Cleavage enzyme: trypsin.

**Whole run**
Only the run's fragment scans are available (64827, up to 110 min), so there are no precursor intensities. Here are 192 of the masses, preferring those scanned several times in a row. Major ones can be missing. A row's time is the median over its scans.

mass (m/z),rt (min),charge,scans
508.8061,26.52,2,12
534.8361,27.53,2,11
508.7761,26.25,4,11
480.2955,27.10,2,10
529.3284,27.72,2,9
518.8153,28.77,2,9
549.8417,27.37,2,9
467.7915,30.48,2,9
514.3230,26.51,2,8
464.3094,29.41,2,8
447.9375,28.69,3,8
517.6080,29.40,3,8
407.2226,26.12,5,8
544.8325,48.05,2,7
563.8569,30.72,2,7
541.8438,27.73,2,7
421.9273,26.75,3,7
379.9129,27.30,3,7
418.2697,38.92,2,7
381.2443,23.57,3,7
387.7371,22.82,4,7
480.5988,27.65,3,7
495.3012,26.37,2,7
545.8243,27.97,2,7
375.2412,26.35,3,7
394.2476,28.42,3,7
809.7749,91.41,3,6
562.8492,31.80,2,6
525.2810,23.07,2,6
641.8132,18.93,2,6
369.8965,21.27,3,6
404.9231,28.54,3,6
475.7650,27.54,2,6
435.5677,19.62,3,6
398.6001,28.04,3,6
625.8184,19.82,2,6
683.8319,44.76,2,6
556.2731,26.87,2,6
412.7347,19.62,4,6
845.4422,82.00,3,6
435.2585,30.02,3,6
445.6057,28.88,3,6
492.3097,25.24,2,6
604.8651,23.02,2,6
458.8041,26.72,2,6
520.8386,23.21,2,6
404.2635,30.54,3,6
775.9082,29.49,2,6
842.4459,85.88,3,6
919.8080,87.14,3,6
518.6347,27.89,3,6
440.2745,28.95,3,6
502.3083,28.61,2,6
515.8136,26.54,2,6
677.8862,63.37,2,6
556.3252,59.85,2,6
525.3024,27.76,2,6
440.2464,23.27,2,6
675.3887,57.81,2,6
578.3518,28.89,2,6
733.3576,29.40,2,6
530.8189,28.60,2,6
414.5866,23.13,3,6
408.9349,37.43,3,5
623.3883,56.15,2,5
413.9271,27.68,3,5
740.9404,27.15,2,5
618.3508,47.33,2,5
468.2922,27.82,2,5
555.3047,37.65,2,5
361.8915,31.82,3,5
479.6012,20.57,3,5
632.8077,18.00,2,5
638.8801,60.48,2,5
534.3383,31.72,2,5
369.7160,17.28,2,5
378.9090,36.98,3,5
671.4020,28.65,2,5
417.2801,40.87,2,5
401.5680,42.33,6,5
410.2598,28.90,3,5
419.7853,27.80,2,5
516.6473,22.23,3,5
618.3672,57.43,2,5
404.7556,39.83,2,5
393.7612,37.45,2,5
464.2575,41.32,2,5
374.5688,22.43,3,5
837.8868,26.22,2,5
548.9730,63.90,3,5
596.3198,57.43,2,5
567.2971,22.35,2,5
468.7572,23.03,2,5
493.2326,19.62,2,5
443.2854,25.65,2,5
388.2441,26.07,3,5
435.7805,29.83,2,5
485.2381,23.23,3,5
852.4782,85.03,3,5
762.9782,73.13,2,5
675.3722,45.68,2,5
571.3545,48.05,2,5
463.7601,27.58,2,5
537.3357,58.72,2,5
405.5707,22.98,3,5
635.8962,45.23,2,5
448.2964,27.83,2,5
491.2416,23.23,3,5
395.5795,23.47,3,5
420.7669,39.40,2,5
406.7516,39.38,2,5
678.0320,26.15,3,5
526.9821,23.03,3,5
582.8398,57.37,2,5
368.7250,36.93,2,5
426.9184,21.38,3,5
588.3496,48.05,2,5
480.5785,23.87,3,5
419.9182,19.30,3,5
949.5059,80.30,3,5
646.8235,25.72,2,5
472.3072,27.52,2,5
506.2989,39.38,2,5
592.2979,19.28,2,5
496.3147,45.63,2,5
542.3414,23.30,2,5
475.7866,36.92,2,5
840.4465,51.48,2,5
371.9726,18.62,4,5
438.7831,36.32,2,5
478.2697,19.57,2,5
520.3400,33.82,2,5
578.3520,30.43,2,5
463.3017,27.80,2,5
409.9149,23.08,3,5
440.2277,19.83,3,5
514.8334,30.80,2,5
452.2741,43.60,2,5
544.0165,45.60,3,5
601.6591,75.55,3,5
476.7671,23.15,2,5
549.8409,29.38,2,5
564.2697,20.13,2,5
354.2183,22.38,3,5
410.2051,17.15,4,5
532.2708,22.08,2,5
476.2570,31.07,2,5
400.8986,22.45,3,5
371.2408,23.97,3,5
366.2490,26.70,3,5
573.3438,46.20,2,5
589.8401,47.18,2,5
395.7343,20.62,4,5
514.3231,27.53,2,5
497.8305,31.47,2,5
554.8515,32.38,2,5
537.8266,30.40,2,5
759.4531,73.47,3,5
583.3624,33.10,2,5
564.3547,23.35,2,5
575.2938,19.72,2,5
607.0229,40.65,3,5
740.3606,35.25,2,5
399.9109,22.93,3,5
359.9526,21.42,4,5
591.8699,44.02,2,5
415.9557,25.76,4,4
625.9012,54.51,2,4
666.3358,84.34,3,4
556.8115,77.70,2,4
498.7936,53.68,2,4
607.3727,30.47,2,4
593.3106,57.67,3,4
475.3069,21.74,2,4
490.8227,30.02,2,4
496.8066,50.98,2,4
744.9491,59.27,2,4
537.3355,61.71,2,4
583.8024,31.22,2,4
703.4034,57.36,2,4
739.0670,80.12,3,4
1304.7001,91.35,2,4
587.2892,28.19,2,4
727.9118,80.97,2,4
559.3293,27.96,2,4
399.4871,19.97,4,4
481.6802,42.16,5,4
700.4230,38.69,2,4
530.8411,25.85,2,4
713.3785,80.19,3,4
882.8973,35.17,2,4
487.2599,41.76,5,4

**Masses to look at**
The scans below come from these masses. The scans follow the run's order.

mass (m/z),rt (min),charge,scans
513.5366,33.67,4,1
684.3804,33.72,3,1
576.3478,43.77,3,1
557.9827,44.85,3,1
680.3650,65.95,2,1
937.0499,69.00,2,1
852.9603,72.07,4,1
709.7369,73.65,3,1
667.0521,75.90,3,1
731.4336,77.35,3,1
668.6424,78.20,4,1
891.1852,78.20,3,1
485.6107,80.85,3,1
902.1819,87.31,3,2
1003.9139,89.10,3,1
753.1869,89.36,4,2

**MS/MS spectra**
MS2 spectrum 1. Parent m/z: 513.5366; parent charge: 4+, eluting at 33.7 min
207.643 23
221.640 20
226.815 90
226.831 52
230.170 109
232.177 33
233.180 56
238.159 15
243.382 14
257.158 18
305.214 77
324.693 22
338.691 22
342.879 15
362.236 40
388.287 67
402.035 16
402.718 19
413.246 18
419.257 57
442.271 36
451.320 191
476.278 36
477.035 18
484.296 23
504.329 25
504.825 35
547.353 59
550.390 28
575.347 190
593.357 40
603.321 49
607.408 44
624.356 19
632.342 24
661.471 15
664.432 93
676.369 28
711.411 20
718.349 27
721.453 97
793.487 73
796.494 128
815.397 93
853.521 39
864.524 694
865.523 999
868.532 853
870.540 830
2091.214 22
Fragment annotation:
221.640	b1^2
257.158	b2^2
305.214	intact tag
338.691	b3^2
402.718	b4^2
442.271	b1
603.321	y6
624.356	y9^2
676.369	b3
718.349	y7
815.397	y8
Possible peptides:
* [TMTpro]-HAYQK[TMTpro]PDGSVGQR, probability 90%

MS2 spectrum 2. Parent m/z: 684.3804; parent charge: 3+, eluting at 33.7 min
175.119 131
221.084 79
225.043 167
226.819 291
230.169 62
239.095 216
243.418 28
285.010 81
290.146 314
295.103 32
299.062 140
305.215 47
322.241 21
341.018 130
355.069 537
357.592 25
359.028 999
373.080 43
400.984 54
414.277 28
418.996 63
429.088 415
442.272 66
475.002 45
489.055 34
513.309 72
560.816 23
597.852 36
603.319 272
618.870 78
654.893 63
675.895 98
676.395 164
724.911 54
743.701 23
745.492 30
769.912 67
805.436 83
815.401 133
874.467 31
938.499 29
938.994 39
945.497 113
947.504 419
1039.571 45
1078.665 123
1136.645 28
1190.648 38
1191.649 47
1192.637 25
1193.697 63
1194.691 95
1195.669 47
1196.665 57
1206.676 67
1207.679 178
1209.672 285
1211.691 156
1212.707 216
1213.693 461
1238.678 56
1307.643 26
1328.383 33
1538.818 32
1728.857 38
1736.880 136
Same neutral mass as scan 1, at another charge and at about the same time. Shared peaks include scan 1's b1, y6 and y8.
Fragment annotation:
175.119	y1
305.215	intact tag
414.277	a1
442.272	b1
513.309	b2
603.319	y6
618.870	b5^2
724.911	b7^2
769.912	y11^2
805.436	y12^2
815.401	y8
938.994	b12^2
1538.818	y11
Possible peptides:
* [TMTpro]-HAYQK[TMTpro]PDGSVGQR, probability 90%

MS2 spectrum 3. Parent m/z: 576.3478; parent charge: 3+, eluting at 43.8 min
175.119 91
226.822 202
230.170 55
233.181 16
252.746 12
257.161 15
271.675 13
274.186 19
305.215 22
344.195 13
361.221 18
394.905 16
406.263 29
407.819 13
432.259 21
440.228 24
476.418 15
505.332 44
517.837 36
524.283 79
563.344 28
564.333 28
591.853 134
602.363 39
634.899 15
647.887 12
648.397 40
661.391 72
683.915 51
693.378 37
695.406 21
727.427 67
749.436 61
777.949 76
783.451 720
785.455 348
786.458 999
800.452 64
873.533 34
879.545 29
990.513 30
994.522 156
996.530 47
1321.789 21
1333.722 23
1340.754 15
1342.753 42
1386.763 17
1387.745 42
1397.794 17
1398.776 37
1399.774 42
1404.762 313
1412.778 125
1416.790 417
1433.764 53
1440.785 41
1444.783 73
Fragment annotation:
175.119	y1
257.161	y2-NH3
274.186	y2
305.215	intact tag
344.195	y3-NH3
361.221	y3
406.263	b1
432.259	y4
517.837	y7^2
563.344	b5^2
564.333	b3
591.853	b6^2
602.363	y6
648.397	b7^2
661.391	y10^2
683.915	b8^2
693.378	b4
727.427	b9^2
1321.789	y10
Possible peptides:
* [TMTpro]-TSAEK[TMTpro]GIASVR, probability 90%

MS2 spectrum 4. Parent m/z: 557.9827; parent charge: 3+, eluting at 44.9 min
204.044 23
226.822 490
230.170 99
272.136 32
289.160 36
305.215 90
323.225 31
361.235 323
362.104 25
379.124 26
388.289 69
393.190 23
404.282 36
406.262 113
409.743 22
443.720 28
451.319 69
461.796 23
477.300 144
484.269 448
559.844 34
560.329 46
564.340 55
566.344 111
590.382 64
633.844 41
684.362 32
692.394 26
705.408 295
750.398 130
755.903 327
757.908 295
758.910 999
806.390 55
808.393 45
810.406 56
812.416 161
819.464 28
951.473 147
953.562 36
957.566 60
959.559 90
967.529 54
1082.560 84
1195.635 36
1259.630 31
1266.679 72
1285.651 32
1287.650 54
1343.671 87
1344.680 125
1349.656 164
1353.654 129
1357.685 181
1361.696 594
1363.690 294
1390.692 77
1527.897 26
Fragment annotation:
272.136	y2-NH3
289.160	y2
305.215	intact tag
361.235	y3^2
362.104	internal DMD
406.262	b1
409.743	y4-H2O^2
477.300	b2
484.269	y5^2
590.382	b3
633.844	y8^2
692.394	b7^2
705.408	b4
819.464	y4-NH3
951.473	b6
967.529	y5
1082.560	y6
1195.635	y7
1266.679	y8
Possible peptides:
* [TMTpro]-TAIDMDK[TMTpro]NR, probability 99%

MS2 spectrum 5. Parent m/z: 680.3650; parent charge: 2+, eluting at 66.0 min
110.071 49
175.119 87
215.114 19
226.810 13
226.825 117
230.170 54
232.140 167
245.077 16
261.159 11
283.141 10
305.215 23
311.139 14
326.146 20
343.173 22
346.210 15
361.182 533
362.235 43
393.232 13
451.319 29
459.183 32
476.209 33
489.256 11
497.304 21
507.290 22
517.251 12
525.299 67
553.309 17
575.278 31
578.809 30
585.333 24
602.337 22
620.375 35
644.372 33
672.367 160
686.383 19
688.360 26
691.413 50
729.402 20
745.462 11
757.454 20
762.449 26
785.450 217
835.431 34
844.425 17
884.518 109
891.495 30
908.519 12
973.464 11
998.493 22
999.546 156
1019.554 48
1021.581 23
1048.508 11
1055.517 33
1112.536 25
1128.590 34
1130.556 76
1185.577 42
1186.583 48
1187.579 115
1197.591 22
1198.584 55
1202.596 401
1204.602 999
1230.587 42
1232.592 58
Fragment annotation:
175.119	y1
215.114	y2-NH3
232.140	y2
245.077	internal DE
261.159	internal FL
305.215	intact tag
311.139	internal YF
343.173	y3-H2O
361.182	y3
362.235	b1
459.183	y4-NH3
476.209	y4
497.304	a2
507.290	b2-H2O
525.299	b2
575.278	y5
644.372	a3
672.367	b3
688.360	y6
757.454	a4
785.450	b4
835.431	y7
884.518	b5
998.493	y8
999.546	b6
1128.590	b7
Possible peptides:
* [TMTpro]-GYFLVDEGR, probability 99%
Likely co-fragmented peptide: [TMTpro]-AMLAAEQHVVTPALER, charge 3, m/z 680.71; its peaks: y5 585.333, b3 620.375, y6 686.383, b4 691.413, b5 762.449, b6 891.495, b7 1019.554, y9 1021.581

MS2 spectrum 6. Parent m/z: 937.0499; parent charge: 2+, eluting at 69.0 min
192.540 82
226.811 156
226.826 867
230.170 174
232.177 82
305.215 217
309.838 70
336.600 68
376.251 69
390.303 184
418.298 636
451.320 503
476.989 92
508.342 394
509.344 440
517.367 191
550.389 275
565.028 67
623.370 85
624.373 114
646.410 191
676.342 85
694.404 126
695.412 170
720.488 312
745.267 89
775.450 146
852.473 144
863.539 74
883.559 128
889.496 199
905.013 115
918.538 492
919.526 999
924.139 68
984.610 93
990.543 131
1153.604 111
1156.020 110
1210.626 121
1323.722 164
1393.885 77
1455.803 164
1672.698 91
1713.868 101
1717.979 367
Fragment annotation:
305.215	intact tag
390.303	a1
418.298	b1
451.320	y1
517.367	b2
550.389	y2
646.410	b3
720.488	y4
775.450	b4
883.559	y5
889.496	b5
984.610	y6
990.543	b6
1153.604	b7
1210.626	b8
1323.722	b9
1455.803	y10
Possible peptides:
* [TMTpro]-IVEENTYGIVK[TMTpro], probability 99%

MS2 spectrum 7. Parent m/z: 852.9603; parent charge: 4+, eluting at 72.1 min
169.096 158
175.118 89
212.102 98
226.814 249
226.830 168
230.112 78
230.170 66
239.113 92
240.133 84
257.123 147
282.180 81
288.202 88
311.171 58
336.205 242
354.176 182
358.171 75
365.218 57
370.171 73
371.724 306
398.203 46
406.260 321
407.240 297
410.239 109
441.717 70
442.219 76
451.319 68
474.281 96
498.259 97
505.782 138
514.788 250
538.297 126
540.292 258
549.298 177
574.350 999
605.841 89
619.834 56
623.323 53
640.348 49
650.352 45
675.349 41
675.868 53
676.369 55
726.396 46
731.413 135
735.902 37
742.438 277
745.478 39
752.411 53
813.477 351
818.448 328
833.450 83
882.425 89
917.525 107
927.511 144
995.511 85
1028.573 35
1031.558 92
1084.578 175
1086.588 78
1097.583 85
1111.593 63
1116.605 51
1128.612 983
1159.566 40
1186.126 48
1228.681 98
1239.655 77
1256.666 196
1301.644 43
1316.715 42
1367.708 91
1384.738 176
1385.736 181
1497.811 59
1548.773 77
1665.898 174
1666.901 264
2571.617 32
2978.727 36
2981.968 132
Fragment annotation:
169.096	internal PA
175.118	y1
212.102	internal PN
230.112	internal TQ
240.133	internal APA
257.123	internal QQ
282.180	internal PAI
288.202	y2
311.171	internal PNV
354.176	internal QQP
358.171	internal TQQ
398.203	internal PNVS
406.260	b1
410.239	internal QPAI
474.281	y3
538.297	internal PAIQQ
574.350	b3
619.834	y11-H2O^2
731.413	y6
742.438	b5
813.477	b6
818.448	y7
833.450	y15^2
917.525	y8
927.511	b7
1028.573	b8
1031.558	y9
1097.583	b9-H2O
1111.593	y10-NH3
1128.612	y10
1228.681	b10
1256.666	y11
1367.708	y12-NH3
1384.738	y12
1385.736	y12+i
1497.811	y13
1665.898	y15
1666.901	y15+i
Possible peptides:
* [TMTpro]-TPAPAANTSISATQQPAIQQPNVSGTVWIR, probability 99%

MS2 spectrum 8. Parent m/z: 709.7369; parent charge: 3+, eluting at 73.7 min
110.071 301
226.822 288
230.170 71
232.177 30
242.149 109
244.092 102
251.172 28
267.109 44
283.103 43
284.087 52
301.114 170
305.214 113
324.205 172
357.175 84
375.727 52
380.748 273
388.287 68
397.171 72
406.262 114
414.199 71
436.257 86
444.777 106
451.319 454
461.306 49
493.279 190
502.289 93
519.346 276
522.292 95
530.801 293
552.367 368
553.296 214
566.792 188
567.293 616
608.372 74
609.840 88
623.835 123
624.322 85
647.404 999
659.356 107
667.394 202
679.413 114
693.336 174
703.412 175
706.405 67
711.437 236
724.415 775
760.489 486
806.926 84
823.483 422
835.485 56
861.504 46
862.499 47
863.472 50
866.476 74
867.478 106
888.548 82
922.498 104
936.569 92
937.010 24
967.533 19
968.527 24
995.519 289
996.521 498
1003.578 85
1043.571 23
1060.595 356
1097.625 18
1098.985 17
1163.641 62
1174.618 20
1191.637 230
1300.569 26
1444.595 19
Fragment annotation:
242.149	internal LQ
244.092	internal QD
301.114	internal QDG
305.214	intact tag
357.175	internal LQD
406.262	b1
414.199	internal LQDG
451.319	y1
519.346	b2
552.367	y2
647.404	b3
667.394	y3
706.405	y4-H2O
724.415	y4
760.489	b4
823.483	y5
888.548	b5
936.569	y6
1003.578	b6
1043.571	b7-NH3
1060.595	b7
1163.641	a8
1174.618	b8-NH3
1191.637	b8
Possible peptides:
* [TMTpro]-TLQLQDGMIVGDTK[TMTpro], probability 99%

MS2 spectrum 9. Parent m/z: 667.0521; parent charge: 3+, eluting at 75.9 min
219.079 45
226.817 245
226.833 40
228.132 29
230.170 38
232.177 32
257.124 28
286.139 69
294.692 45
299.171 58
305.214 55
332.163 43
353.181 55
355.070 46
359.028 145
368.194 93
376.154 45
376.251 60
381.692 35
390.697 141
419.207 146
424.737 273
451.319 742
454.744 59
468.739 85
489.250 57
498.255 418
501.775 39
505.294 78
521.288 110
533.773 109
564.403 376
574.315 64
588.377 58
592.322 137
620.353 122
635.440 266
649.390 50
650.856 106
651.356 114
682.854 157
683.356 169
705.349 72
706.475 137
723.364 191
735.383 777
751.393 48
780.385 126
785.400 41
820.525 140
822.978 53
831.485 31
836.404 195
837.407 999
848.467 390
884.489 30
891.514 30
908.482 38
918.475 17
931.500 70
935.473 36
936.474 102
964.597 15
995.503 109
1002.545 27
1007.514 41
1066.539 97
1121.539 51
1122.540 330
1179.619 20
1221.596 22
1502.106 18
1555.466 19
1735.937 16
Fragment annotation:
257.124	internal NAA
299.171	internal ALN
305.214	intact tag
332.163	internal IM[Oxidation]A
376.154	internal DIM[Oxidation]
451.319	y1
521.288	b2
564.403	y2
620.353	b3
635.440	y3
706.475	y4
735.383	b4
820.525	y5
848.467	b5
931.500	b6-CH4SO
995.503	b6
1002.545	b7-CH4SO
1066.539	b7
1179.619	b8
Possible peptides:
* [TMTpro]-SEVDIM[Oxidation]ALNAAIK[TMTpro], probability 99%

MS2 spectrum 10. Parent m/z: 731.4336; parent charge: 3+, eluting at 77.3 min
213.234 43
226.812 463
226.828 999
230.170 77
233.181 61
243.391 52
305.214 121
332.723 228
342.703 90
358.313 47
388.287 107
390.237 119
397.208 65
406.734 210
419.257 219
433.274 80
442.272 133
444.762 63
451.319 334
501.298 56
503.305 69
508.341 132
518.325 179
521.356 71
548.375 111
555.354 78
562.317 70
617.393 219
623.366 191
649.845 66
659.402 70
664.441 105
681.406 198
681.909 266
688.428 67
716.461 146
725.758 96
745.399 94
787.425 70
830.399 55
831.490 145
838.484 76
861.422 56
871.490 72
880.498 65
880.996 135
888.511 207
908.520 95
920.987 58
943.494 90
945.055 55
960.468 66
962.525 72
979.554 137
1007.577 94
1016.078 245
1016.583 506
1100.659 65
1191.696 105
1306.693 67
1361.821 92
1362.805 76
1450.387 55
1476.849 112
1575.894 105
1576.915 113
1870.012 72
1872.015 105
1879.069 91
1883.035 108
Fragment annotation:
305.214	intact tag
332.723	y3^2
390.237	y4^2
419.257	b1
451.319	y1
501.298	b2-NH3
518.325	b2
617.393	b3
664.441	y3
681.406	y10^2
681.909	y10^2+i
716.461	b4
725.758	precursor-NH3^3
831.490	b5
871.490	b14^2
888.511	b6
908.520	y5
962.525	y6-NH3
979.554	y6
1100.659	b8
1191.696	y8
1575.894	y12
Possible peptides:
* [TMTpro]-NVVVN[Deamidated]GLVLAEDGRK[TMTpro], probability 98%

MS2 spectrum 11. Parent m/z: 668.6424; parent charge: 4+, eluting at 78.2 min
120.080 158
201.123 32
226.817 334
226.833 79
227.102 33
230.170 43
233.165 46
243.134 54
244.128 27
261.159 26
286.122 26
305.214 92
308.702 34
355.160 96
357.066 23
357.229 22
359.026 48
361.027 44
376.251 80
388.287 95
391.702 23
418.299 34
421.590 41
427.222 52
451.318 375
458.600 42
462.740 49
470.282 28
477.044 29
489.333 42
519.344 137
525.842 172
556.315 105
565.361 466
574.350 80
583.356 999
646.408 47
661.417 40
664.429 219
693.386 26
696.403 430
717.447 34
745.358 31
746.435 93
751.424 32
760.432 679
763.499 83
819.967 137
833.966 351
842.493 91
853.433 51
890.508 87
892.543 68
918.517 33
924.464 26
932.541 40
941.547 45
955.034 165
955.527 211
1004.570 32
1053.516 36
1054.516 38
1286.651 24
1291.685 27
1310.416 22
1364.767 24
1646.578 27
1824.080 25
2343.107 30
Fragment annotation:
120.080	immonium F
227.102	internal PE
233.165	internal FI-CO
243.134	internal IE
261.159	internal FI
305.214	intact tag
355.160	internal PEQ
376.251	b1
451.318	y1
489.333	b2
525.842	b4^2
565.361	y2
574.350	b5-H2O^2
583.356	b5^2
664.429	y3
696.403	b7^2
751.424	b8-H2O^2
760.432	b8^2
763.499	y4
833.966	b9^2
890.508	b10^2
892.543	y5
955.034	b11^2
955.527	b11^2+i
1004.570	b12^2
Possible peptides:
* [TMTpro]-AIEK[TMTpro]DPEQFIEVVNK[TMTpro], probability 99%

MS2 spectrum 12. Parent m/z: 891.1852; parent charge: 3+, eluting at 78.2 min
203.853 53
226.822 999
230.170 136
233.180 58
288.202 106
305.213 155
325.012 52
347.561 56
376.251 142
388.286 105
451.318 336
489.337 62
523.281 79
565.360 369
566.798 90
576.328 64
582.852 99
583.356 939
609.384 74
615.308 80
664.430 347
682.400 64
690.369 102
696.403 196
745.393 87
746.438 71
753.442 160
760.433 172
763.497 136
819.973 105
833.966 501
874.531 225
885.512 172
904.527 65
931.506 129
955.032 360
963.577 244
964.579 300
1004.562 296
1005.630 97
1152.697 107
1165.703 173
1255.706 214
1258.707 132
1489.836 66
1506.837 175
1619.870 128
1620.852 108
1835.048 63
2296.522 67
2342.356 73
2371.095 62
Same neutral mass as scan 11, at another charge and at about the same time. Recurring here: that scan's b8^2, b9^2, b11^2, b12^2, y1, y2, y3 and y4.
Fragment annotation:
305.213	intact tag
376.251	b1
451.318	y1
489.337	b2
565.360	y2
583.356	b5^2
615.308	internal PEQFI
664.430	y3
696.403	b7^2
760.433	b8^2
763.497	y4
833.966	b9^2
874.531	y5-H2O
885.512	precursor-NH3^3
955.032	b11^2
1004.562	b12^2
1005.630	y6
1152.697	y7
1165.703	b5
1506.837	y10
Possible peptides:
* [TMTpro]-AIEK[TMTpro]DPEQFIEVVNK[TMTpro], probability 99%

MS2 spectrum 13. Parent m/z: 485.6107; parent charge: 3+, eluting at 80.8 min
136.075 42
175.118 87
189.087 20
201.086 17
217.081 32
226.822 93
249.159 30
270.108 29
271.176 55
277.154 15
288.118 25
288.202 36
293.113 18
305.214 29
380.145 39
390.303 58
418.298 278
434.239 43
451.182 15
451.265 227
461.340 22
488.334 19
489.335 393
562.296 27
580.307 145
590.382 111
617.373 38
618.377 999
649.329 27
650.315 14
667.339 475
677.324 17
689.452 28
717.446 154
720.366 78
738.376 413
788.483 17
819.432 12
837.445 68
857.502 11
Fragment annotation:
136.075	immonium Y
175.118	y1
189.087	internal SE-CO
201.086	internal AE
217.081	internal SE
249.159	internal YL-CO
270.108	internal ASE-H2O
271.176	y2-NH3
277.154	internal YL
288.118	internal ASE
288.202	y2
293.113	internal EY
305.214	intact tag
380.145	internal SEY
390.303	a1
418.298	b1
434.239	y3-NH3
451.182	internal ASEY
451.265	y3
461.340	a2
489.335	b2
562.296	y4-H2O
580.307	y4
590.382	a3
618.377	b3
649.329	y5-H2O
650.315	y5-NH3
667.339	y5
689.452	a4
717.446	b4
720.366	y6-H2O
738.376	y6
788.483	b5
819.432	y7-H2O
837.445	y7
857.502	b6-H2O
Possible peptides:
* [TMTpro]-LAEVASEYLR, probability 99%

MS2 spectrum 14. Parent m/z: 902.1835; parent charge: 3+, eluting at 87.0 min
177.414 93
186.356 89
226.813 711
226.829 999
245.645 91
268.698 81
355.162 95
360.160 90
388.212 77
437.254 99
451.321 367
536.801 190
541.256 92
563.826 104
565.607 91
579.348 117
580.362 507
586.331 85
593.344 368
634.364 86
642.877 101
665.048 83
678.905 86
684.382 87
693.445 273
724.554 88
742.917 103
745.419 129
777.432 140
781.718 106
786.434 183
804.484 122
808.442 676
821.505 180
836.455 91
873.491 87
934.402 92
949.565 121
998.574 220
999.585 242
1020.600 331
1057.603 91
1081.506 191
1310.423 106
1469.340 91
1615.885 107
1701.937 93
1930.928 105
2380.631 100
Fragment annotation:
437.254	b5^2
451.321	y1
536.801	b7^2
580.362	y2
593.344	b8^2
634.364	b9-NH3^2
642.877	b9^2
693.445	y3
742.917	b11^2
777.432	b12-H2O^2
786.434	b12^2
804.484	y4-NH3
821.505	y4
949.565	y5
1020.600	y6
Possible peptides:
* [TMTpro]-KPDLDAQLVAESIAQQLEK[TMTpro], probability 95%
* K[TMTpro]PDLDAQLVAESIAQQLEK[TMTpro], probability 5%
These differ only in where the modification sits.

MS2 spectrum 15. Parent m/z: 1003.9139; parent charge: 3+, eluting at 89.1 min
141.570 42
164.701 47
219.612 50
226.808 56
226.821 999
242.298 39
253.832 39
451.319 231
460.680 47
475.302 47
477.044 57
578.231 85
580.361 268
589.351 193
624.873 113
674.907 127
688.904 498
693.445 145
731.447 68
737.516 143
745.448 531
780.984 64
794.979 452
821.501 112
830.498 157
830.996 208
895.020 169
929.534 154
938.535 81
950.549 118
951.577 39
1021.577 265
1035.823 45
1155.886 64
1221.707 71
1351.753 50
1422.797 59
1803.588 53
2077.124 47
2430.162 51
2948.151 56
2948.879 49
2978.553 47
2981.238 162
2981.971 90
Against scan 14, the neutral mass is about 305.19 Da heavier. The peaks in common include scan 14's y1, y2, y3 and y4.
Fragment annotation:
451.319	y1
475.302	b3^2
580.361	y2
589.351	b5^2
624.873	b6^2
688.904	b7^2
693.445	y3
737.516	b1
745.448	b8^2
794.979	b9^2
821.501	y4
830.498	b10^2
830.996	b10^2+i
895.020	b11^2
929.534	b12-H2O^2
938.535	b12^2
950.549	y5
1021.577	y6
1221.707	y8
Possible peptides:
* [TMTpro]-K[TMTpro]PDLDAQLVAESIAQ[Deamidated]QLEK[TMTpro], probability 95%

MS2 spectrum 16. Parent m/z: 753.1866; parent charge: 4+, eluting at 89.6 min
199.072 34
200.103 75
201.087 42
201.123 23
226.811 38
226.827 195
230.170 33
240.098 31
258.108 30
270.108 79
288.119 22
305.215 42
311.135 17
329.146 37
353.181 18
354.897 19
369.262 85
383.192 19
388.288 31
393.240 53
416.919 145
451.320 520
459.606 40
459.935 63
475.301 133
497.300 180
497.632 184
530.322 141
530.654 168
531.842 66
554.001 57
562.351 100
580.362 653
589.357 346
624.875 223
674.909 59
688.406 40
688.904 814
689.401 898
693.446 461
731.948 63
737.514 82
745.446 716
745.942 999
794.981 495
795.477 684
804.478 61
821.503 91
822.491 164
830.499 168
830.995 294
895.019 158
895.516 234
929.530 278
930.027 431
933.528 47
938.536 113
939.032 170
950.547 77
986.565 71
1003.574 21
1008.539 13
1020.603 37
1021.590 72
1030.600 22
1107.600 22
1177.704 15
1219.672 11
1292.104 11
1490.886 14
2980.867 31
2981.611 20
The same neutral mass as scan 15, in a different charge state. A modification may sit on another residue here, which would move the fragments between the two sites. Shared peaks include that scan's b10^2, b11^2, b12^2, y1, y2, y3, y5 and y6.
Fragment annotation:
200.103	internal AQ
201.087	internal AE
201.123	internal SI
258.108	internal QQ[Deamidated]
270.108	internal AES-H2O
288.119	internal AES
305.215	intact tag
329.146	internal AQQ[Deamidated]
369.262	b1^2
451.320	y1
475.301	b3^2
531.842	b4^2
562.351	y2-H2O
580.362	y2
589.357	b5^2
624.875	b6^2
688.904	b7^2
689.401	b7^2+i
693.446	y3
737.514	b1
745.446	b8^2
745.942	b8^2+i
794.981	b9^2
795.477	b9^2+i
804.478	y4-H2O
822.491	y4
830.499	b10^2
830.995	b10^2+i
895.019	b11^2
895.516	b11^2+i
929.530	b12-H2O^2
930.027	b12-NH3^2
933.528	y5-NH3
938.536	b12^2
939.032	b12^2+i
950.547	y5
986.565	b13-NH3^2
1003.574	y6-H2O
1021.590	y6
1030.600	b14^2
1177.704	b5
Possible peptides:
* [TMTpro]-K[TMTpro]PDLDAQLVAESIAQQ[Deamidated]LEK[TMTpro], probability 75%
* [TMTpro]-K[TMTpro]PDLDAQLVAESIAQ[Deamidated]QLEK[TMTpro], probability 20%
These differ only in where the modification sits.

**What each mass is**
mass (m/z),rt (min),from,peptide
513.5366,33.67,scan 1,[TMTpro]-HAYQK[TMTpro]PDGSVGQR
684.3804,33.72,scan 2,[TMTpro]-HAYQK[TMTpro]PDGSVGQR
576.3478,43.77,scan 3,[TMTpro]-TSAEK[TMTpro]GIASVR
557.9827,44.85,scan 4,[TMTpro]-TAIDMDK[TMTpro]NR
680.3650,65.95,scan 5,[TMTpro]-GYFLVDEGR
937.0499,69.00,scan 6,[TMTpro]-IVEENTYGIVK[TMTpro]
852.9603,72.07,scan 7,[TMTpro]-TPAPAANTSISATQQPAIQQPNVSGTVWIR
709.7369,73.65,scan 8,[TMTpro]-TLQLQDGMIVGDTK[TMTpro]
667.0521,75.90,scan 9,[TMTpro]-SEVDIM[Oxidation]ALNAAIK[TMTpro]
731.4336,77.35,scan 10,[TMTpro]-NVVVN[Deamidated]GLVLAEDGRK[TMTpro]
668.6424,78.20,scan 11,[TMTpro]-AIEK[TMTpro]DPEQFIEVVNK[TMTpro]
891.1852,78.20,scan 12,[TMTpro]-AIEK[TMTpro]DPEQFIEVVNK[TMTpro]
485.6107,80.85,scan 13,[TMTpro]-LAEVASEYLR
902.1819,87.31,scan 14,[TMTpro]-KPDLDAQLVAESIAQQLEK[TMTpro] (site uncertain)
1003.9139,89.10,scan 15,[TMTpro]-K[TMTpro]PDLDAQLVAESIAQ[Deamidated]QLEK[TMTpro]
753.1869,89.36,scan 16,[TMTpro]-K[TMTpro]PDLDAQLVAESIAQQ[Deamidated]LEK[TMTpro] (site uncertain)